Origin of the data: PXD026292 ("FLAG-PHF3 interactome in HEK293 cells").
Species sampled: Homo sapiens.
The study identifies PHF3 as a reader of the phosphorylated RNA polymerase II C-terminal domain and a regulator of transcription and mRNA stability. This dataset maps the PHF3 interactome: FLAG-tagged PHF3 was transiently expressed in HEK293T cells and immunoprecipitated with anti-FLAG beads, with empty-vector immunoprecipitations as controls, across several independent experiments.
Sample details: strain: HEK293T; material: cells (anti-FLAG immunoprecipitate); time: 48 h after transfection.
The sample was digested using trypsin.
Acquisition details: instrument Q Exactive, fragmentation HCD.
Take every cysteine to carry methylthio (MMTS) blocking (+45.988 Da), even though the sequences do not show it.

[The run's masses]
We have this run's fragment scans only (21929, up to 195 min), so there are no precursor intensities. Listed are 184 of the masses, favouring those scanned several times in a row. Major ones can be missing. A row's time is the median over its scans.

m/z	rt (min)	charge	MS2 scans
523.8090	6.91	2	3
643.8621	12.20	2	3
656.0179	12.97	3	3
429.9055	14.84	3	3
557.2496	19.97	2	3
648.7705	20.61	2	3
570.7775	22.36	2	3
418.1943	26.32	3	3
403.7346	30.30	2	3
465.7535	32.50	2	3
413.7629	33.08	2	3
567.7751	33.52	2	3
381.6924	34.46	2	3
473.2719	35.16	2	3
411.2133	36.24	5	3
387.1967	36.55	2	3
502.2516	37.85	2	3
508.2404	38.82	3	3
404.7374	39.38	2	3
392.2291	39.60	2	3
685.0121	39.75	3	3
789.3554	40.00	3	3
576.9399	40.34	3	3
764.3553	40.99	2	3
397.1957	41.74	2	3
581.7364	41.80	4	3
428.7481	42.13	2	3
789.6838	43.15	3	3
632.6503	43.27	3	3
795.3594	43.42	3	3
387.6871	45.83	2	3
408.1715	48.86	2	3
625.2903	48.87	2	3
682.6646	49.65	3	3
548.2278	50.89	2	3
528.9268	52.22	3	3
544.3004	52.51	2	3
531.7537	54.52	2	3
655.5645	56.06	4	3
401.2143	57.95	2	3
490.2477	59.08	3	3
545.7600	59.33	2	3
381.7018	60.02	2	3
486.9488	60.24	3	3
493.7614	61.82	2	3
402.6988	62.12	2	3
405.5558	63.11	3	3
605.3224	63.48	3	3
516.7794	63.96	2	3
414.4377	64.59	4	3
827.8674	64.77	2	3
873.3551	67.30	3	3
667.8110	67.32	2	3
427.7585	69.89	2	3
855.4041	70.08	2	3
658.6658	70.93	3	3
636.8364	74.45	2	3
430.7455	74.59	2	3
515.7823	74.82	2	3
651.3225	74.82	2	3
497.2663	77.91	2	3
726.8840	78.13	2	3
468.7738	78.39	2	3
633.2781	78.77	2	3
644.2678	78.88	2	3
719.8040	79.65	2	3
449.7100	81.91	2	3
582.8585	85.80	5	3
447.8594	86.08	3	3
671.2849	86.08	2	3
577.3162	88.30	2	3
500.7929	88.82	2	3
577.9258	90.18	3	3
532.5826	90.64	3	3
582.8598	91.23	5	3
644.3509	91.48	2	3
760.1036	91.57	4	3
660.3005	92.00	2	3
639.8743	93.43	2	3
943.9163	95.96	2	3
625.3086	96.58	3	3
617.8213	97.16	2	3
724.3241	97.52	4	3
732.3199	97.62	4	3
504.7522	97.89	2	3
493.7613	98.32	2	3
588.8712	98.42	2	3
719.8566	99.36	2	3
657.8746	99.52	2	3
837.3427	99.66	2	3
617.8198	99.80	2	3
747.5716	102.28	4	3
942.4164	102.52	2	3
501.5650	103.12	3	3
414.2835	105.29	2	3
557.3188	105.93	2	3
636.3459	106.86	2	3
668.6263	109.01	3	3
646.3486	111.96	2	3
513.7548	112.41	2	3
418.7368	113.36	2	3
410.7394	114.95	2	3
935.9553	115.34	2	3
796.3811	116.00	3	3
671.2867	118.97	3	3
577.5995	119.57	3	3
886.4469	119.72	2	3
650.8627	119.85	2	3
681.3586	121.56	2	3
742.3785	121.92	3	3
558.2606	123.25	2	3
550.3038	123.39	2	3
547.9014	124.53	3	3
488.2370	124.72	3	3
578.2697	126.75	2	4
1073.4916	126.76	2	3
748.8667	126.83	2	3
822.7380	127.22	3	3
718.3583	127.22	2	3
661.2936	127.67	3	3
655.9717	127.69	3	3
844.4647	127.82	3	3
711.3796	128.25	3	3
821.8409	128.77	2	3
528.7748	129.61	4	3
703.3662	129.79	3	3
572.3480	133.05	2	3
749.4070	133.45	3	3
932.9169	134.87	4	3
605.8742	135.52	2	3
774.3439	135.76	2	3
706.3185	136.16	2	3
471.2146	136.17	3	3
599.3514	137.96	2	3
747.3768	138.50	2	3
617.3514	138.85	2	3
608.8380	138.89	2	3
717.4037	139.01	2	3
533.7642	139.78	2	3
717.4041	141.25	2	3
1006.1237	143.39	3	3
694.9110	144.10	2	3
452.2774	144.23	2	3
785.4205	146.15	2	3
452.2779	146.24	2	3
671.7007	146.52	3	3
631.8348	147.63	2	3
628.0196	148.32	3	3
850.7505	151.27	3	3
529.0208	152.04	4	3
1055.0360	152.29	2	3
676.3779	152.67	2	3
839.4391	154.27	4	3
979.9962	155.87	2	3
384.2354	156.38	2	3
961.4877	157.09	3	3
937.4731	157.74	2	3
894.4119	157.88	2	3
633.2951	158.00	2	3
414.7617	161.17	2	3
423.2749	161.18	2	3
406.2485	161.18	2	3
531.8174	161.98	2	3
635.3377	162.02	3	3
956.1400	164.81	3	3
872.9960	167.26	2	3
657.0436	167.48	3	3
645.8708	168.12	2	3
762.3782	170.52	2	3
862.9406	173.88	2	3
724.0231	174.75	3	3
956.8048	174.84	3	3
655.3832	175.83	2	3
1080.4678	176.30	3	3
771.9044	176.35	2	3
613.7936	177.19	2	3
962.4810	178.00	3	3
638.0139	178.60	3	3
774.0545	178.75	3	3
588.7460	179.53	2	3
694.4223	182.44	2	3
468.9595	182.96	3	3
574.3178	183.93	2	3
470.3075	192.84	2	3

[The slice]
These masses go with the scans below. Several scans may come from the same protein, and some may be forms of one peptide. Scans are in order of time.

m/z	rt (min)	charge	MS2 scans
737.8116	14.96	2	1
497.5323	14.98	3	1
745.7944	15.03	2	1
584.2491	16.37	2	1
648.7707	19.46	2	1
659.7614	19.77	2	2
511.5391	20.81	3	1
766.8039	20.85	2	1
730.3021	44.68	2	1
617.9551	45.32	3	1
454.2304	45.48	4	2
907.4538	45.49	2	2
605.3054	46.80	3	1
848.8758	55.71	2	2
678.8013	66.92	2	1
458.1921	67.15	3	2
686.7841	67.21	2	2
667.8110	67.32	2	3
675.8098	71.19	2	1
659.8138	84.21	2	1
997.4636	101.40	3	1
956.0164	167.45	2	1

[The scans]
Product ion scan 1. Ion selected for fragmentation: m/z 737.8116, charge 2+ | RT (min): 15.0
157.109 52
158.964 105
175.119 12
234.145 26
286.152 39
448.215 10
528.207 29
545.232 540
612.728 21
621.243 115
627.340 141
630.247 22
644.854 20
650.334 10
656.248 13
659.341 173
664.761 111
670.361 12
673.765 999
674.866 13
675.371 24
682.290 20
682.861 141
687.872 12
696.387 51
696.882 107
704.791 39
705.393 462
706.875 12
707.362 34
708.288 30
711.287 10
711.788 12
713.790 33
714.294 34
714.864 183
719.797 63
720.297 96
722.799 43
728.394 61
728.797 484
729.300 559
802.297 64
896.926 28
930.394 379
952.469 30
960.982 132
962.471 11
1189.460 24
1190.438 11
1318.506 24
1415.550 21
Peptide: REGSDHSSSFESK and a sodium ion in place of a proton (+21.982 Da), position not fixed by the fragments [0.90]
Ions assigned:
y2 +SK	234.145
y8	930.394
y12	1318.506
b2 +RE	286.152
b5 +GSD	545.232
b6 +H	682.290
b11 2+	621.243
b12 2+ +S	664.761
b5-NH3	528.207
b11-NH3 2+	612.728
b12-NH3 2+	656.248
p-NH3 2+	729.300

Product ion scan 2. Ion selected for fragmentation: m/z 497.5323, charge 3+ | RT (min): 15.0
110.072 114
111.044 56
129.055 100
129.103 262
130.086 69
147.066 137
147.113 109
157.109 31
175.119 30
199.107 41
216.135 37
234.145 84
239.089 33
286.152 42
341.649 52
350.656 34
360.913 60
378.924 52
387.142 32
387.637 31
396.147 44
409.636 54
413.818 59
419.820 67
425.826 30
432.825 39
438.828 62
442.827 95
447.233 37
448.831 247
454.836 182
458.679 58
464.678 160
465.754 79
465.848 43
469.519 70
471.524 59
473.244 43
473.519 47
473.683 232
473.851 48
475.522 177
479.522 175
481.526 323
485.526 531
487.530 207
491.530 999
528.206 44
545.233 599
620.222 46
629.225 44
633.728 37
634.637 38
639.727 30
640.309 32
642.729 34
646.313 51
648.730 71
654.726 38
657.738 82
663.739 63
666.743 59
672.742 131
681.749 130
Peptide: REGSDHSSSFESK plus a calcium ion in place of two protons (+37.947 Da), site not determined [0.40]
Ions assigned:
y1 +K	147.113
y2 +S	234.145
y8 2+	473.683
b2 +RE	286.152
b5 +GSD	545.233
b6 2+ +H	341.649
b11 2+	629.225
b12 2+ +S	672.742
y1-H2O	129.103
y1-NH3	130.086
y2-H2O	216.135
y7-H2O 2+	396.147
y8-H2O 2+	464.678
b5-NH3	528.206
b11-H2O 2+	620.222
b12-H2O 2+	663.739
p-H2O 3+	491.530
imm. H	110.072

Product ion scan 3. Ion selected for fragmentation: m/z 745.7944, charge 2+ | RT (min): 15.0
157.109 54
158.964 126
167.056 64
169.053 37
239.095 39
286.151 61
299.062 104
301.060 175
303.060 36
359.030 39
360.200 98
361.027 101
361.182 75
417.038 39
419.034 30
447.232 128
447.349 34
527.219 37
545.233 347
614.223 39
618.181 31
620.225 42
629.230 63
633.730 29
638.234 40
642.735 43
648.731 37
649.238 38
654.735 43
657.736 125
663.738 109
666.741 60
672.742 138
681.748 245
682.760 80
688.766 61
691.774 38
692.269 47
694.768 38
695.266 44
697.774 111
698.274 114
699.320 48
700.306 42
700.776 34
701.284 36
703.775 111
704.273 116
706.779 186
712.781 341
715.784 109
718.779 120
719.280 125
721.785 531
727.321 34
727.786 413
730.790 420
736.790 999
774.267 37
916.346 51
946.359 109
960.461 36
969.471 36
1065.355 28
Peptide: unassigned

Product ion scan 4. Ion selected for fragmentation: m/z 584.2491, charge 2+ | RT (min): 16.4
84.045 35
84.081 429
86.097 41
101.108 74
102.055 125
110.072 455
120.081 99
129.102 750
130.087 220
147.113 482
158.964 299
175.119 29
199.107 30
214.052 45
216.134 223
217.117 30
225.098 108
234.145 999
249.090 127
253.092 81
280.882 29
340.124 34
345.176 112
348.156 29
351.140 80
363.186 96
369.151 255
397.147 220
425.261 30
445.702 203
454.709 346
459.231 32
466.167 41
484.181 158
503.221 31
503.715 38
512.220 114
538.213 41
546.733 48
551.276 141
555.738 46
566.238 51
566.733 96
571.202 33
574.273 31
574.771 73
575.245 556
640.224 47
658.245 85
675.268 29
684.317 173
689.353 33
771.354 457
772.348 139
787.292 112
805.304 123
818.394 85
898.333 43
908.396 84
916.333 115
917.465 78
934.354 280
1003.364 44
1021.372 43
Peptide: GSDHSSSFESK [0.99]
Ions assigned:
y1 +K	147.113
y2 +S	234.145
y3 +E	363.186
y6 +SSF	684.317
y7 +S	771.354
y8 +H	908.396
y8 2+	454.709
y9 2+ +D	512.220
y10 2+ +S	555.738
b4	397.147
b5 +S	484.181
b6 +S	571.202
b7 +S	658.245
b8 +F	805.304
b9 +E	934.354
b10 +S	1021.372
y1-H2O	129.102
y1-NH3	130.087
y2-H2O	216.134
y2-NH3	217.117
y3-H2O	345.176
y8-H2O 2+	445.702
y9-H2O 2+	503.221
y9-NH3 2+	503.715
y10-H2O 2+	546.733
b5-H2O	466.167
b7-H2O	640.224
b8-H2O	787.292
b9-H2O	916.333
b10-H2O	1003.364
a4	369.151
p-H2O 2+	575.245
HS internal	225.098
DH internal	253.092
SDH internal	340.124
imm. E-H2O	84.045
imm. K-NH3	84.081
imm. K	101.108
imm. E	102.055
imm. H	110.072
imm. F	120.081

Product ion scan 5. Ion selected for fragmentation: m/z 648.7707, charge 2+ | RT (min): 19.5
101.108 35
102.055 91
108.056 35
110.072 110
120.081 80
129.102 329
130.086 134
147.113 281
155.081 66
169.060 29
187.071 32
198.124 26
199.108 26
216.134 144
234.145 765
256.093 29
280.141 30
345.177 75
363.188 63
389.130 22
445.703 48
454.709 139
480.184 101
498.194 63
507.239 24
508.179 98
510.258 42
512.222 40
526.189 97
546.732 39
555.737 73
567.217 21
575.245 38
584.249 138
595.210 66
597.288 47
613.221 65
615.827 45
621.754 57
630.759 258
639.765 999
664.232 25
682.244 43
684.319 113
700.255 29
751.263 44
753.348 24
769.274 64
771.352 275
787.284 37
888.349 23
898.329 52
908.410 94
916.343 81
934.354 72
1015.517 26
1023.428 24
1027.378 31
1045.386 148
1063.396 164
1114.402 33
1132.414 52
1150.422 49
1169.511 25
Compared with scan 4, this peptide measures about 129.04 Da heavier. The peaks in common include that scan's y2, y3, y6, y7, y8, y8 2+, y9 2+ and y10 2+. Moved by the same mass: scan 4's b4 to 526.189 (b5 here), b5 to 613.221 (b6 here), b6 to 700.255 (b7 here), b7 to 787.284 (b8 here), b8 to 934.354 (b9 here).
Peptide: EGSDHSSSFESK [0.99]
Ions assigned:
y1 +K	147.113
y2 +S	234.145
y3 +E	363.188
y4 +F	510.258
y5 +S	597.288
y6 +S	684.319
y7 +S	771.352
y8 +H	908.410
y8 2+	454.709
y9 +D	1023.428
y9 2+	512.222
y10 2+ +S	555.737
y11 2+ +G	584.249
b2 +EG	187.071
b4 +SD	389.130
b5 +H	526.189
b6 +S	613.221
b7 +S	700.255
b8 +S	787.284
b9 +F	934.354
b10 +E	1063.396
b11 +S	1150.422
y1-H2O	129.102
y1-NH3	130.086
y2-H2O	216.134
y3-H2O	345.177
y7-H2O	753.348
y8-H2O 2+	445.703
y10-H2O 2+	546.732
y11-H2O 2+	575.245
b2-H2O	169.060
b3-H2O	256.093
b5-H2O	508.179
b6-H2O	595.210
b7-H2O	682.244
b8-H2O	769.274
b9-H2O	916.343
b10-H2O	1045.386
b11-H2O	1132.414
a1	102.055
a5	498.194
p-H2O 2+	639.765
imm. K	101.108
imm. H	110.072
imm. F	120.081

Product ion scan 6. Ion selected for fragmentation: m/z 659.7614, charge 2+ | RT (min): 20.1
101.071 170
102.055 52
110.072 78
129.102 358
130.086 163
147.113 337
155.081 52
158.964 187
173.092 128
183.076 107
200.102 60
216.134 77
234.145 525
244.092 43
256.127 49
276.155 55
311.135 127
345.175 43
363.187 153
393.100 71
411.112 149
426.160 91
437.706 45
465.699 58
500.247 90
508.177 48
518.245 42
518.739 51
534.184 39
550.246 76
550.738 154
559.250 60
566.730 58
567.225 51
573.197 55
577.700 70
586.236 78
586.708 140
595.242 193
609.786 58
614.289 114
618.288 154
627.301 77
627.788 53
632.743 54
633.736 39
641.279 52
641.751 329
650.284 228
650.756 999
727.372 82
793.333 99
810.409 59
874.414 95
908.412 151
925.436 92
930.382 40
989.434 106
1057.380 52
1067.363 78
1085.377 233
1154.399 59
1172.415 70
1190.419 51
Relative to scan 5, this peptide measures about 21.98 Da heavier. Recurring here: that scan's y1 and y2. Moved by the same mass, divided by the ion's charge: that scan's b10 to 1085.377, b11 to 1172.415, y7 to 793.333, y8 2+ to 465.699, y10 2+ to 566.730.
Peptide: EGSDHSSSFESK plus a sodium ion in place of a proton (+21.982 Da), site not determined [0.90]
Ions assigned:
y1 +K	147.113
y2 +S	234.145
y7	793.333
y8 2+ +H	465.699
y10 2+ +SD	566.730
y11 2+ +G	595.242
b10	1085.377
b11 +S	1172.415
b11 2+	586.708
y1-H2O	129.102
y1-NH3	130.086
y2-H2O	216.134
y11-H2O 2+	586.236
b5-H2O	508.177
b10-H2O	1067.363
b10-H2O 2+	534.184
b11-H2O	1154.399
b11-H2O 2+	577.700
a1	102.055
a10	1057.380
p-H2O 2+	650.756
imm. H	110.072

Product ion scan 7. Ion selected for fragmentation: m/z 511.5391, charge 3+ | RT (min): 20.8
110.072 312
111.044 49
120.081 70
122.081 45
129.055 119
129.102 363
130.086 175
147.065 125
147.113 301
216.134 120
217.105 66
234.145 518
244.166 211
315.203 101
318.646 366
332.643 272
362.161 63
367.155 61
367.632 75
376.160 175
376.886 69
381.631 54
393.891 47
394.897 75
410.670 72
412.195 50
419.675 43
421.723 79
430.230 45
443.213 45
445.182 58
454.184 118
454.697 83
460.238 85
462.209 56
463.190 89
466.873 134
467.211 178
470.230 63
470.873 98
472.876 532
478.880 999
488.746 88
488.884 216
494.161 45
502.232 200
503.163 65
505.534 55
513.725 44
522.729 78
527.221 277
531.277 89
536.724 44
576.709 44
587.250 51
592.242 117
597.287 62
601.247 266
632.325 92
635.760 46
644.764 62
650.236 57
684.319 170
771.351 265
Against scan 5, this peptide measures about 236.07 Da heavier. Recurring here: that scan's y1, y2, y5, y6 and y7.
Peptide: REGS[Phospho]DHSSSFESK [0.95]
Ions assigned:
y1 +K	147.113
y2 +S	234.145
y5 +SFE	597.287
y6 +S	684.319
y7 +S	771.351
b6 2+	381.631
b11 2+	650.236
y1-H2O	129.102
y1-NH3	130.086
y2-H2O	216.134
b4-H3PO4	412.195
b5-H3PO4	527.221
b6-H3PO4 2+	332.643
b7-H3PO4 2+	376.160
b8-H3PO4 2+	419.675
b9-H3PO4 2+	463.190
b10-H3PO4 2+	536.724
b10-H2O 2+	576.709
b11-H3PO4 2+	601.247
b12-H3PO4 2+	644.764
p-H3PO4 3+	478.880
p-H2O 3+	505.534
imm. H	110.072
imm. F	120.081

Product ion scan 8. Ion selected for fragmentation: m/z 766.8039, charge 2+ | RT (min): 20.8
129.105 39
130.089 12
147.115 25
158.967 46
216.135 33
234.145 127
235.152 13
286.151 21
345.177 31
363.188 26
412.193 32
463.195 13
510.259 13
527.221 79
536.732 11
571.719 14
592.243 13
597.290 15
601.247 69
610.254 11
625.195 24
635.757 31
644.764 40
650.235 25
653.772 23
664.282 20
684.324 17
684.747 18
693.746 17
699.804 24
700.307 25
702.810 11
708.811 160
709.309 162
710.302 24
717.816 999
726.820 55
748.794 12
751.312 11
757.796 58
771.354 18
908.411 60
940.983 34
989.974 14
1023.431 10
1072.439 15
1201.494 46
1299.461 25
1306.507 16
The same neutral mass as scan 7, at another charge and at about the same time. The peaks in common include scan 7's b11 2+, y1, y2, y5, y6 and y7.
Peptide: REGS[Phospho]DHSSSFESK [0.98]
Ions assigned:
y1 +K	147.115
y2 +S	234.145
y3 +E	363.188
y4 +F	510.259
y5 +S	597.290
y6 +S	684.324
y7 +S	771.354
y8 +H	908.411
y9 +D	1023.431
b2 +RE	286.151
b5 +GS[Phospho]D	625.195
b11	1299.461
b11 2+	650.235
b12 2+ +S	693.746
y1-NH3	130.089
y2-H2O	216.135
y3-H2O	345.177
b4-H3PO4	412.193
b5-H3PO4	527.221
b6-H3PO4	664.282
b7-H3PO4	751.312
b9-H3PO4 2+	463.195
b10-H3PO4	1072.439
b10-H3PO4 2+	536.732
b11-H3PO4	1201.494
b11-H3PO4 2+	601.247
b12-H3PO4 2+	644.764
b12-H2O 2+	684.747
p-H3PO4 2+	717.816
p-H2O 2+	757.796

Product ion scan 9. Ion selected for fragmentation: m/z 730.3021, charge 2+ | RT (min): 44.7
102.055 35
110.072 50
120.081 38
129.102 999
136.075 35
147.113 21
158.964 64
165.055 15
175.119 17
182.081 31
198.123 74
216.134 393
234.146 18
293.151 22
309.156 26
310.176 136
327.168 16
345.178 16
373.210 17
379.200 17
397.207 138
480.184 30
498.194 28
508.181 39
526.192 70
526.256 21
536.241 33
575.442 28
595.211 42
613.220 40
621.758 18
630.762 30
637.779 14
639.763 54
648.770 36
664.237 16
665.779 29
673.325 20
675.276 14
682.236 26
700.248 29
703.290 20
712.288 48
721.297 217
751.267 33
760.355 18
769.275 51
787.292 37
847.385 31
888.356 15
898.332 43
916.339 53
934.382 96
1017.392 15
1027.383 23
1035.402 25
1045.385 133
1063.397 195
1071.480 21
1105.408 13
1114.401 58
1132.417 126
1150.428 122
Relative to scan 5, this peptide measures about 163.06 Da heavier. Shared peaks include that scan's b5, b6, b7, b8, b10 and b11. Shifted by that mass: that scan's y1 to 310.176 (y2 here), y2 to 397.207 (y3 here), y3 to 526.256 (y4 here), y4 to 673.325 (y5 here), y5 to 760.355 (y6 here).
Peptide: EGSDHSSSFESKY [0.99]
Ions assigned:
y1 +Y	182.081
y2 +K	310.176
y3 +S	397.207
y4 +E	526.256
y5 +F	673.325
y6 +S	760.355
y7 +S	847.385
y9 +HS	1071.480
y9 2+	536.241
y12 2+ +GSD	665.779
b5	526.192
b6 +S	613.220
b7 +S	700.248
b8 +S	787.292
b10 +FE	1063.397
b11 +S	1150.428
b12 2+ +K	639.763
y2-NH3	293.151
y3-H2O	379.200
b5-H2O	508.181
b6-H2O	595.211
b7-H2O	682.236
b8-H2O	769.275
b9-H2O	916.339
b10-H2O	1045.385
b11-H2O	1132.417
b12-H2O 2+	630.762
a1	102.055
a5	498.194
a10	1035.402
p-H2O 2+	721.297
SK-H2O internal	198.123
SK internal	216.134
ESK-H2O internal	327.168
ESK internal	345.178
imm. H	110.072
imm. F	120.081
imm. Y	136.075

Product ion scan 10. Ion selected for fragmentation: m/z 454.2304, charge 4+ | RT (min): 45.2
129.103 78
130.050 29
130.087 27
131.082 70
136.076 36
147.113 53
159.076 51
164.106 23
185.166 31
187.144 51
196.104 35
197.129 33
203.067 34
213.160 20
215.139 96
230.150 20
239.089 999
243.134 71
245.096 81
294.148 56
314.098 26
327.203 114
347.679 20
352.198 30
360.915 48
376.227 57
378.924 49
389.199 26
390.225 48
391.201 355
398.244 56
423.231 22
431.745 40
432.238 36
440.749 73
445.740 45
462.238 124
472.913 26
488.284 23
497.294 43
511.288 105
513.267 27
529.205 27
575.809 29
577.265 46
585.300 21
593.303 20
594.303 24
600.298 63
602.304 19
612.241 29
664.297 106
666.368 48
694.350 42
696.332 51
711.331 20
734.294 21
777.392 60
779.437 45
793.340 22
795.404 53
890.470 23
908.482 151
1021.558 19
Peptide: ITHKGEIEIESDAPM[Oxidation]K [0.99]
Ions assigned:
y1 +K	147.113
y2 +M[Oxidation]	294.148
y3 +P	391.201
y3 2+	196.104
y4 +A	462.238
y5 +D	577.265
y6 +S	664.297
y7 +E	793.340
b2 +IT	215.139
b3 +H	352.198
b7	779.437
b7 2+	390.225
b8 +E	908.482
b9 2+ +I	511.288
b10 2+ +E	575.809
y1-H2O	129.103
y1-NH3	130.087
y2-CH4SO	230.150
y3-CH4SO	327.203
y3-CH4SO 2+	164.106
y5-CH4SO	513.267
y6-CH4SO	600.298
b2-H2O	197.129
b8-H2O	890.470
b8-H2O 2+	445.740
a2	187.144

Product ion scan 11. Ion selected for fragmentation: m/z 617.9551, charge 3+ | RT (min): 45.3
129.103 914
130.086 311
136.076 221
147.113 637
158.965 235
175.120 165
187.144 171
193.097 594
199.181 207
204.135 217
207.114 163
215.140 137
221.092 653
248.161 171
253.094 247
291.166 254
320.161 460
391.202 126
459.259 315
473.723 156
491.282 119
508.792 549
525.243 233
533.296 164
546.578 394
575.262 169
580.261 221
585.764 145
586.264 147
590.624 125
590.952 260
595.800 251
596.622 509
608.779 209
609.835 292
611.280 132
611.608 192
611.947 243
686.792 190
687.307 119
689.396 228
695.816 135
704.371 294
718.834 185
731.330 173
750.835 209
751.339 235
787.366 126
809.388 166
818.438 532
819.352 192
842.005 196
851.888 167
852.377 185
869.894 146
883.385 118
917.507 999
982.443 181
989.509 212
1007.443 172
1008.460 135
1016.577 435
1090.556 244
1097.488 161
Peptide: no confident match

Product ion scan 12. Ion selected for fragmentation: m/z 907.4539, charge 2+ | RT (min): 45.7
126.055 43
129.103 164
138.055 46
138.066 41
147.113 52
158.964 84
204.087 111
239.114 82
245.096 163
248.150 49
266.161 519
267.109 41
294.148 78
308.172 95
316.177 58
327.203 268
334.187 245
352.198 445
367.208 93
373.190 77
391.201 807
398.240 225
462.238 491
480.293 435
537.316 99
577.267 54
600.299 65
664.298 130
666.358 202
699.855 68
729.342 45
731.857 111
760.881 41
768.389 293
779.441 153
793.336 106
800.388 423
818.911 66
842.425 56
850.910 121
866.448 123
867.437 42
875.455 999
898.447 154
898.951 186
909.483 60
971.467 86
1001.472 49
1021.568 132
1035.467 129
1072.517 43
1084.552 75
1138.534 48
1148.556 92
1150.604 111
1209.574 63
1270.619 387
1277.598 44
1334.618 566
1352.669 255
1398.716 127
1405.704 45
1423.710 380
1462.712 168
Same neutral mass as scan 10, at another charge. Shared peaks include scan 10's b7, y1, y2, y3, y4, y5, y6 and y7.
Peptide: ITHKGEIEIESDAPM[Oxidation]K [0.99]
Ions assigned:
y1 +K	147.113
y2 +M[Oxidation]	294.148
y3 +P	391.201
y4 +A	462.238
y5 +D	577.267
y6 +S	664.298
y7 +E	793.336
y9 +EI	1035.467
y10 +I	1148.556
y11 +E	1277.598
y12 +G	1334.618
y13 +K	1462.712
y13 2+	731.857
y14 2+ +H	800.388
y15 2+ +T	850.910
b3 +ITH	352.198
b4 +K	480.293
b5 +G	537.316
b6 +E	666.358
b7 +I	779.441
b9 +EI	1021.568
b10 +E	1150.604
b12 +SD	1352.669
b13 +A	1423.710
b14 2+ +P	760.881
y1-H2O	129.103
y3-CH4SO	327.203
y3-H2O	373.190
y4-CH4SO	398.240
y6-CH4SO	600.299
y7-CH4SO	729.342
y8-CH4SO	842.425
y9-CH4SO	971.467
y10-CH4SO	1084.552
y12-CH4SO	1270.619
y13-CH4SO	1398.716
y13-CH4SO 2+	699.855
y14-CH4SO 2+	768.389
y15-CH4SO 2+	818.911
b3-H2O	334.187
b13-H2O	1405.704
p-CH4SO 2+	875.455
p-H2O 2+	898.447
TH internal	239.114
PM[Oxidation] internal	245.096
HK internal	266.161
THK internal	367.208
p-H2O 2+ isotope	898.951

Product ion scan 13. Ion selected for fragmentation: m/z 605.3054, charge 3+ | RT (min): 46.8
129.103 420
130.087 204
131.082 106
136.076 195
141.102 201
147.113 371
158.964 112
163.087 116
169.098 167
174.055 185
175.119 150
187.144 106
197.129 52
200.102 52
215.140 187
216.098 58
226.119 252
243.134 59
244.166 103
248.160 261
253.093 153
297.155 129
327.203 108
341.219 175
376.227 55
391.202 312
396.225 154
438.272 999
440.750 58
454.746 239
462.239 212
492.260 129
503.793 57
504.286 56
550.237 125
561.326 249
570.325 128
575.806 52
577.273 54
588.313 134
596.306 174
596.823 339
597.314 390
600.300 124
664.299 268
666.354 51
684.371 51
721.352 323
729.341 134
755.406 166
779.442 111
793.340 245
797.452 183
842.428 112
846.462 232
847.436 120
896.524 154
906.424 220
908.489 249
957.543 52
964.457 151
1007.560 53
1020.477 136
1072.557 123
Same neutral mass as scan 12, at another charge. Shared peaks include that scan's b6, b7, y1, y3, y4, y5, y6 and y7.
Peptide: ITHKGEIEIESDAPM[Oxidation]K [0.99]
Ions assigned:
y1 +K	147.113
y3 +PM[Oxidation]	391.202
y4 +A	462.239
y5 +D	577.273
y6 +S	664.299
y7 +E	793.340
y8 +I	906.424
b2 +IT	215.140
b6	666.354
b7 +I	779.442
b8 +E	908.489
b8 2+	454.746
b10 2+ +IE	575.806
y1-H2O	129.103
y1-NH3	130.087
y3-CH4SO	327.203
y6-CH4SO	600.300
y7-CH4SO	729.341
y8-CH4SO	842.428
b2-H2O	197.129
a2	187.144

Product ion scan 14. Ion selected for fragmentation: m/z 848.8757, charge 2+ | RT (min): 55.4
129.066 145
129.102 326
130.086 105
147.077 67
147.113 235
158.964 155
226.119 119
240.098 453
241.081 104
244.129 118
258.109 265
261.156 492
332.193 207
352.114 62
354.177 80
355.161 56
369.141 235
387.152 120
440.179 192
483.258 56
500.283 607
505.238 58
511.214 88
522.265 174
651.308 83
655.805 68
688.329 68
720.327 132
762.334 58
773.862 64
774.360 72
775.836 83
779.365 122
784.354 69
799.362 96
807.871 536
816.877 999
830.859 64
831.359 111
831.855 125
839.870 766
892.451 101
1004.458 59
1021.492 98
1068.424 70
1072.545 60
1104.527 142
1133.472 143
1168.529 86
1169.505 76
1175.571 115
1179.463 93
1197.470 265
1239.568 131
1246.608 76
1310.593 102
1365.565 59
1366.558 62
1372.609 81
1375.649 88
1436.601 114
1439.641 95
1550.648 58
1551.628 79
Peptide: unidentified

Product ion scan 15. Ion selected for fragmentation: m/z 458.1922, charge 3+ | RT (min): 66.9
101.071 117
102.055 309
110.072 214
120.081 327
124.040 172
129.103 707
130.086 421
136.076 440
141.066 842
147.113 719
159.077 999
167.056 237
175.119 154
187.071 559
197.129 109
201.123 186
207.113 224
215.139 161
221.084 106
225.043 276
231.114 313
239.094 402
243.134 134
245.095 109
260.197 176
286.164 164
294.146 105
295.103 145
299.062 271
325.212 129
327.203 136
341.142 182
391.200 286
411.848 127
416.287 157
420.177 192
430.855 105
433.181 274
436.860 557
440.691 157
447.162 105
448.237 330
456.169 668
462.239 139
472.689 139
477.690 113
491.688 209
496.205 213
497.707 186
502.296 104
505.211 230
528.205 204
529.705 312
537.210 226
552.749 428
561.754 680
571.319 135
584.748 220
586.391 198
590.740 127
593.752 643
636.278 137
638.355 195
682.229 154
Compared with scan 10, this peptide measures about 441.34 Da lighter. The peaks in common include that scan's y1, y2, y3 and y4.
Peptide: GEIEIESDAPM[Oxidation]K with a calcium ion in place of two protons (+37.947 Da) (unlocalised) [0.90]
Ions assigned:
y1 +K	147.113
y2 +M[Oxidation]	294.146
y3 +P	391.200
y4 +A	462.239
y8 2+	472.689
y9 2+ +E	537.210
y10 2+ +I	593.752
b2 +GE	187.071
y1-H2O	129.103
y1-NH3	130.086
y3-CH4SO	327.203
y8-CH4SO 2+	440.691
y9-CH4SO 2+	505.211
y9-H2O 2+	528.205
y10-CH4SO 2+	561.754
y10-H2O 2+	584.748
a2	159.077
p-CH4SO 3+	436.860
imm. E	102.055

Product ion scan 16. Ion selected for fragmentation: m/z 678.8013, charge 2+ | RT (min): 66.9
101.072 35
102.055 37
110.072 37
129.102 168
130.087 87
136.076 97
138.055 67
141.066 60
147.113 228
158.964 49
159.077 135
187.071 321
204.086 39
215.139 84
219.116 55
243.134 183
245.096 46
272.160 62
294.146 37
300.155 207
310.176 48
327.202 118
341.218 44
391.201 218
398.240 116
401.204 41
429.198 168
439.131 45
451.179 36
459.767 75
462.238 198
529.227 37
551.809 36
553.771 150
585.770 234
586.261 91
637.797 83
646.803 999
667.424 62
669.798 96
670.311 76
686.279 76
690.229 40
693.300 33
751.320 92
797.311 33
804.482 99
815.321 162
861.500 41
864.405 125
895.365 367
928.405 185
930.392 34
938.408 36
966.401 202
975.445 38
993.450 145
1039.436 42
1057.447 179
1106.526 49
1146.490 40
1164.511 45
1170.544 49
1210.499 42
Against scan 15, this peptide measures about 15.97 Da lighter. Recurring here: scan 15's b2, y1, y2, y3 and y4. Shifted by that mass, divided by the ion's charge: scan 15's y9 2+ to 529.227, y10 2+ to 585.770.
Peptide: GEIEIESDAPM[Oxidation]K and a sodium ion in place of a proton (+21.982 Da), position not fixed by the fragments [0.90]
Ions assigned:
y1 +K	147.113
y2 +M[Oxidation]	294.146
y3 +P	391.201
y4 +A	462.238
y7 +E[Cation:Na]SD	815.321
y8 +I	928.405
y9 +E	1057.447
y9 2+	529.227
y10 2+ +I	585.770
b2 +GE	187.071
b3 +I	300.155
b4 +E	429.198
b6 +IE[Cation:Na]	693.300
b8 +SD	895.365
b9 +A	966.401
b11 +PM[Oxidation]	1210.499
y1-H2O	129.102
y1-NH3	130.087
y3-CH4SO	327.202
y4-CH4SO	398.240
y7-CH4SO	751.320
y7-H2O	797.311
y8-CH4SO	864.405
y9-CH4SO	993.450
y9-H2O	1039.436
y10-CH4SO	1106.526
y10-CH4SO 2+	553.771
b11-CH4SO	1146.490
a2	159.077
a3	272.160
a4	401.204
a9	938.408
p-CH4SO 2+	646.803
p-H2O 2+	669.798
EI-CO internal	215.139
EI internal	243.134
PM[Oxidation] internal	245.096
imm. E	102.055

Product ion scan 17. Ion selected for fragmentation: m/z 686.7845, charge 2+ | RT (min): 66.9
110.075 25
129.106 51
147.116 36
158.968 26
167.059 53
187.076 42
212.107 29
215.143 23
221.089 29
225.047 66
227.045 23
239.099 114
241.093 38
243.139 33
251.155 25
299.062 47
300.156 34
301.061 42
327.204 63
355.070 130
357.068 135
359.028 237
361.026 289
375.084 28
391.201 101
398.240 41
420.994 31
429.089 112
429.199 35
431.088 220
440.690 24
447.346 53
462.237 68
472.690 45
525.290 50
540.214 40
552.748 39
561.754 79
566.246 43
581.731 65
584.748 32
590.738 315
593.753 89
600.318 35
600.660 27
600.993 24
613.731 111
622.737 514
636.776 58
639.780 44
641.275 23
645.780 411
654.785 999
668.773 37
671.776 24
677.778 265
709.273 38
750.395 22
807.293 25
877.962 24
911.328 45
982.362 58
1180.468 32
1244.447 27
Peptide: GEIEIESDAPM[Oxidation]K plus a calcium ion in place of two protons (+37.947 Da), site not determined [0.40]
Ions assigned:
y3 +PM[Oxidation]K	391.201
y4 +A	462.237
y8 2+	472.690
y10 2+ +IE	593.753
b3 +GEI	300.156
b4 +E	429.199
b6 +IE[Cation:Ca]	709.273
b8 +SD	911.328
b9 +A	982.362
y3-CH4SO	327.204
y4-CH4SO	398.240
y8-CH4SO 2+	440.690
y10-CH4SO 2+	561.754
y10-H2O 2+	584.748
p-CH4SO 2+	654.785
p-H2O 2+	677.778

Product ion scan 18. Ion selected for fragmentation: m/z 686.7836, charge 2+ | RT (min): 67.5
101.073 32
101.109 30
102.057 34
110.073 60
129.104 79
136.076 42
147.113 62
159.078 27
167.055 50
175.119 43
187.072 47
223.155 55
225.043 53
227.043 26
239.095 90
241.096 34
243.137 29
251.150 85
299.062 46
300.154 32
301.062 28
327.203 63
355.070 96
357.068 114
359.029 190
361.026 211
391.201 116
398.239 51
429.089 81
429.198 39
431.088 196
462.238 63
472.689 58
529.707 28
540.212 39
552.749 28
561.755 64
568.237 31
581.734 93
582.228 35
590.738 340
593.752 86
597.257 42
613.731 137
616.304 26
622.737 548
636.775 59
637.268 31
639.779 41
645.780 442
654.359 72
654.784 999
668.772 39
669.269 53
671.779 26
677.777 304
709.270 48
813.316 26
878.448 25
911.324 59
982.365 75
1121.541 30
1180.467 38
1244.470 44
Same neutral mass as scan 15, at another charge. Shared peaks include that scan's b2, y1, y3, y4, y8 2+ and y10 2+.
Peptide: GEIEIESDAPM[Oxidation]K with a calcium ion in place of two protons (+37.947 Da) (unlocalised) [0.55]
Ions assigned:
y1 +K	147.113
y3 +PM[Oxidation]	391.201
y4 +A	462.238
y8 2+	472.689
y10 2+ +IE	593.752
b2 +GE	187.072
b3 +I	300.154
b4 +E	429.198
b6 +IE[Cation:Ca]	709.270
b8 +SD	911.324
b9 +A	982.365
y3-CH4SO	327.203
y4-CH4SO	398.239
y10-CH4SO 2+	561.755
a2	159.078
p-CH4SO 2+	654.784
p-H2O 2+	677.777

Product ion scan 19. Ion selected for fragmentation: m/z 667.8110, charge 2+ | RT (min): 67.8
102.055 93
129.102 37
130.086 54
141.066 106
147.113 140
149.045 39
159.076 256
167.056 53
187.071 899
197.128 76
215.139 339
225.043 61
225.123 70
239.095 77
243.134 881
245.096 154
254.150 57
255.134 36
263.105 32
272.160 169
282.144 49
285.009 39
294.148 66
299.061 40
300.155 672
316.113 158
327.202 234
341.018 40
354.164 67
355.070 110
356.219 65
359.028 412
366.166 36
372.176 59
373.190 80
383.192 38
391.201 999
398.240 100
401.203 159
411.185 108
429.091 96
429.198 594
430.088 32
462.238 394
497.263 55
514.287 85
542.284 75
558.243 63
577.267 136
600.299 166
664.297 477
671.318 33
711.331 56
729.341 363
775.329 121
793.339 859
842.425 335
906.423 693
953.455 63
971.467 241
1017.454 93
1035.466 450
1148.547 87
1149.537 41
Relative to scan 16, the neutral mass is about 21.98 Da lighter. The peaks in common include that scan's b2, b3, b4, y1, y2, y3 and y4. Shifted by that mass: scan 16's b6 to 671.318, y7 to 793.339, y8 to 906.423, y9 to 1035.466.
Peptide: GEIEIESDAPM[Oxidation]K [0.99]
Ions assigned:
y1 +K	147.113
y2 +M[Oxidation]	294.148
y3 +P	391.201
y4 +A	462.238
y5 +D	577.267
y6 +S	664.297
y7 +E	793.339
y8 +I	906.423
y9 +E	1035.466
y10 +I	1148.547
b2 +GE	187.071
b3 +I	300.155
b4 +E	429.198
b5 +I	542.284
b6 +E	671.318
y1-H2O	129.102
y1-NH3	130.086
y3-CH4SO	327.202
y3-H2O	373.190
y4-CH4SO	398.240
y6-CH4SO	600.299
y7-CH4SO	729.341
y7-H2O	775.329
y8-CH4SO	842.425
y9-CH4SO	971.467
y9-H2O	1017.454
b3-H2O	282.144
b4-H2O	411.185
a2	159.076
a3	272.160
a4	401.203
a5	514.287
EI-CO internal	215.139
EI-H2O internal	225.123
EI internal	243.134
PM[Oxidation] internal	245.096
EIE-H2O internal	354.164
IEI internal	356.219
EIE internal	372.176
imm. E	102.055

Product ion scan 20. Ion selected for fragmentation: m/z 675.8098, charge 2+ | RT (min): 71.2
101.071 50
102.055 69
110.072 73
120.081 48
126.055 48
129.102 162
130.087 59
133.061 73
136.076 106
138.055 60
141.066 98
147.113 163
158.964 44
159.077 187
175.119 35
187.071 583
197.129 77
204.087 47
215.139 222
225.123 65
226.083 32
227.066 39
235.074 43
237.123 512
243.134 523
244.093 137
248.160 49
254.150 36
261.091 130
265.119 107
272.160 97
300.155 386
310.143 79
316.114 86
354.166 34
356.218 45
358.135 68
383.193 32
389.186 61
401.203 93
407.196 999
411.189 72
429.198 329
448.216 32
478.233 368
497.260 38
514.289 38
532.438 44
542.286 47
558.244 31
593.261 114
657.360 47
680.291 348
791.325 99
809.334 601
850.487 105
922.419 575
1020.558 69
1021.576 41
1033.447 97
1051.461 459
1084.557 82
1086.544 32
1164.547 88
Against scan 19, this peptide measures about 16.00 Da heavier. The peaks in common include scan 19's b2, b3, b4, b5 and y1. Shifted by that mass: scan 19's y2 to 310.143, y3 to 407.196, y4 to 478.233, y5 to 593.261, y6 to 680.291.
Peptide: GEIEIESDAPM[Dioxidation]K [0.90]
Ions assigned:
y1 +K	147.113
y2 +M[Dioxidation]	310.143
y3 +P	407.196
y4 +A	478.233
y5 +D	593.261
y6 +S	680.291
y7 +E	809.334
y8 +I	922.419
y9 +E	1051.461
y10 +I	1164.547
b2 +GE	187.071
b3 +I	300.155
b4 +E	429.198
b5 +I	542.286
y1-H2O	129.102
y1-NH3	130.087
y3-H2O	389.186
y7-H2O	791.325
y9-H2O	1033.447
b4-H2O	411.189
a2	159.077
a3	272.160
a4	401.203
a5	514.289
EI-CO internal	215.139
EI-H2O internal	225.123
EI internal	243.134
PM[Dioxidation] internal	261.091
IEI internal	356.218
imm. E	102.055

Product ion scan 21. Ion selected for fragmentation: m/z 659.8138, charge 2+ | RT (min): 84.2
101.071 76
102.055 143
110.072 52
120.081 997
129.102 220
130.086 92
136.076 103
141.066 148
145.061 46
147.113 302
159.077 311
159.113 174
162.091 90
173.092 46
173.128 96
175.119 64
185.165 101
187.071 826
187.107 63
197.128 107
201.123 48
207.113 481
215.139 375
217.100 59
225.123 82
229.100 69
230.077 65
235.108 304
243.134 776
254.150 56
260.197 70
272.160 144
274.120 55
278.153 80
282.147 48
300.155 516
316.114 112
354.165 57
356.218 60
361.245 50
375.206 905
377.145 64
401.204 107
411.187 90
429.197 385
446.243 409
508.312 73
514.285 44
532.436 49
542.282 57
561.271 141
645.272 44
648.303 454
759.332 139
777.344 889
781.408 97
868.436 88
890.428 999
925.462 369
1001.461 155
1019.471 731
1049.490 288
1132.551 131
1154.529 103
Against scan 19, this peptide measures about 15.99 Da lighter. Shared peaks include scan 19's b2, b3, b4, b5 and y1. Moved by the same mass: that scan's y2 to 278.153, y3 to 375.206, y4 to 446.243, y5 to 561.271, y6 to 648.303.
Peptide: GEIEIESDAPMK [0.99]
Ions assigned:
y1 +K	147.113
y2 +M	278.153
y3 +P	375.206
y4 +A	446.243
y5 +D	561.271
y6 +S	648.303
y7 +E	777.344
y8 +I	890.428
y9 +E	1019.471
y10 +I	1132.551
b2 +GE	187.071
b3 +I	300.155
b4 +E	429.197
b5 +I	542.282
y1-H2O	129.102
y1-NH3	130.086
y7-H2O	759.332
y9-H2O	1001.461
b3-H2O	282.147
b4-H2O	411.187
a2	159.077
a3	272.160
a4	401.204
a5	514.285
EI-CO internal	215.139
EI-H2O internal	225.123
PM internal	229.100
EI internal	243.134
IEI internal	356.218
imm. E	102.055

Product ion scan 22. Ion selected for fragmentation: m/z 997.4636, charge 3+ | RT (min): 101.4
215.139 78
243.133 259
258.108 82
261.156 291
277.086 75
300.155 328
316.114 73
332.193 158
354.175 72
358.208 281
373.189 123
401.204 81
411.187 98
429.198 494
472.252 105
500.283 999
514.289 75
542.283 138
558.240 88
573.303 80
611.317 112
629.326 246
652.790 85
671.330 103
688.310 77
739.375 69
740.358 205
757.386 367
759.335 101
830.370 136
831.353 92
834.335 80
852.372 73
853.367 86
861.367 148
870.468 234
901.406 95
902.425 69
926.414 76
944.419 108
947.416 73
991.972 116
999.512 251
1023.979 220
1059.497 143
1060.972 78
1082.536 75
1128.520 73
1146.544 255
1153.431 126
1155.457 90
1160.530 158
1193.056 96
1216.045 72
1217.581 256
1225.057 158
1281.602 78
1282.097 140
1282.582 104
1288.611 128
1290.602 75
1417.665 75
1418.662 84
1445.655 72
Relative to scan 19, this peptide measures about 1655.76 Da heavier. Recurring here: that scan's b3, b4, b5 and b6.
Peptide: GEIEIESDAPM[Oxidation]KEQEAAM[Oxidation]EIQEPAANK [0.90]
Ions assigned:
y2 +NK	261.156
y3 +A	332.193
y5 +PA	500.283
y6 +E	629.326
y7 +Q	757.386
y8 +I	870.468
y9 +E	999.512
y10 +M[Oxidation]	1146.544
y11 +A	1217.581
y12 +A	1288.611
y13 +E	1417.665
y18 2+	1023.979
y19 2+ +A	1059.497
y21 2+ +SD	1160.530
y22 2+ +E	1225.057
b3 +GEI	300.155
b4 +E	429.198
b5 +I	542.283
b6 +E	671.330
b9 +SDA	944.419
b13	1445.655
y6-H2O	611.317
y7-H2O	739.375
y18-CH4SO 2+	991.972
y21-CH4SO 2+	1128.520
y22-CH4SO 2+	1193.056
y22-H2O 2+	1216.045
b4-H2O	411.187
b9-H2O	926.414
a4	401.204
a5	514.289
EI-CO internal	215.139
EI internal	243.133
EQ internal	258.108
M[Oxidation]E internal	277.086
PAAN internal	354.175
PM[Oxidation]K internal	373.189
PM[Oxidation]KEQE internal	759.335
y13 isotope	1418.662
Probably mixed in: LSHEDDHILEDAGSSDISSDAACTNPNK (3+), giving y3 358.208, y4 472.252, y5 573.303, b7 834.335, b8 947.416

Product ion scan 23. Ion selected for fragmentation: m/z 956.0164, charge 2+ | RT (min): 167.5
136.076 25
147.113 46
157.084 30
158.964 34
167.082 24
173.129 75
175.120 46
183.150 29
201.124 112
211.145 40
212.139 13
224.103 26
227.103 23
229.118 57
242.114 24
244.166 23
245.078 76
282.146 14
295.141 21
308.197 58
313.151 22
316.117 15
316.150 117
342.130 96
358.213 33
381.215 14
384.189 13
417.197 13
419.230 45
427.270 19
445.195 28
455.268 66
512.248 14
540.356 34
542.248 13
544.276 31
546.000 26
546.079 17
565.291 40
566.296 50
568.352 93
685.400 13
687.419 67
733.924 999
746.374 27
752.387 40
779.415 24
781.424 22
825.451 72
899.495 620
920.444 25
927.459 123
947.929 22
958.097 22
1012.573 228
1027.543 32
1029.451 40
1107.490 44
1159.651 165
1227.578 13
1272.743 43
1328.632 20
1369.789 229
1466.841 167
Peptide: SLDEPPLFIPDNIATIR [0.99]
Ions assigned:
y1 +R	175.120
y6	687.419
y8 +PD	899.495
y9 +I	1012.573
y10 +F	1159.651
y11 +L	1272.743
y12 +P	1369.789
y12 2+	685.400
y13 +P	1466.841
y13 2+	733.924
b2 +SL	201.124
b3 +D	316.150
b4 +E	445.195
b5 +P	542.248
b7 +PL	752.387
a2	173.129
a4	417.197
PL-CO internal	183.150
PL internal	211.145
EP internal	227.103
LD internal	229.118
DE internal	245.078
PPL internal	308.197
DEP internal	342.130
PLF internal	358.213
PPLF internal	455.268
PPLFI internal	568.352

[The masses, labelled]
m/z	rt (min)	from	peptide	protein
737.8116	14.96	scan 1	REGSDHSSSFESK and a sodium ion in place of a proton (+21.982 Da), position not fixed by the fragments	PHF3
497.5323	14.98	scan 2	REGSDHSSSFESK, carrying a calcium ion in place of two protons (+37.947 Da) at an undetermined site (only a guess)	PHF3, if the peptide is right
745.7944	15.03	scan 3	unlabelled	-
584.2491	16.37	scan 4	GSDHSSSFESK	PHF3
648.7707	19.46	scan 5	EGSDHSSSFESK	PHF3
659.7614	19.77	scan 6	EGSDHSSSFESK with a sodium ion in place of a proton (+21.982 Da); the site is not settled	PHF3
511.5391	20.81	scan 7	REGS[Phospho]DHSSSFESK	PHF3
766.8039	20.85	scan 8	REGS[Phospho]DHSSSFESK	PHF3
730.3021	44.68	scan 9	EGSDHSSSFESKY	PHF3
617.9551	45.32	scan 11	unlabelled	-
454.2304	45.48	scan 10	ITHKGEIEIESDAPM[Oxidation]K	PHF3
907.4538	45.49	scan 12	ITHKGEIEIESDAPM[Oxidation]K	PHF3
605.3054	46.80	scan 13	ITHKGEIEIESDAPM[Oxidation]K	PHF3
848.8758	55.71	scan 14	unlabelled	-
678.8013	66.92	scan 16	GEIEIESDAPM[Oxidation]K and a sodium ion in place of a proton (+21.982 Da), position not fixed by the fragments	PHF3
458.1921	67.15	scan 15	GEIEIESDAPM[Oxidation]K with a calcium ion in place of two protons (+37.947 Da) (unlocalised)	PHF3
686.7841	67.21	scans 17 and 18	GEIEIESDAPM[Oxidation]K plus a calcium ion in place of two protons (+37.947 Da), site not determined (uncertain)	PHF3, if the peptide is right
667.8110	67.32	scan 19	GEIEIESDAPM[Oxidation]K	PHF3
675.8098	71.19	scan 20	GEIEIESDAPM[Dioxidation]K	PHF3
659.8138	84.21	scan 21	GEIEIESDAPMK	PHF3
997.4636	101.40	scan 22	GEIEIESDAPM[Oxidation]KEQEAAM[Oxidation]EIQEPAANK	PHF3
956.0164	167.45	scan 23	SLDEPPLFIPDNIATIR	PHF3

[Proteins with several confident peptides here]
- Scans 1, 4, 5, 6, 7, 8, 9, 10, 12, 13, 15, 16, 19, 20, 21, 22 and 23: 8 peptides of PHD finger protein 3 (PHF3, Q92576). These scans cover residues 682-712 and 1053-1083 of its 2039 residues. Scans 2, 17 and 18 may belong here too.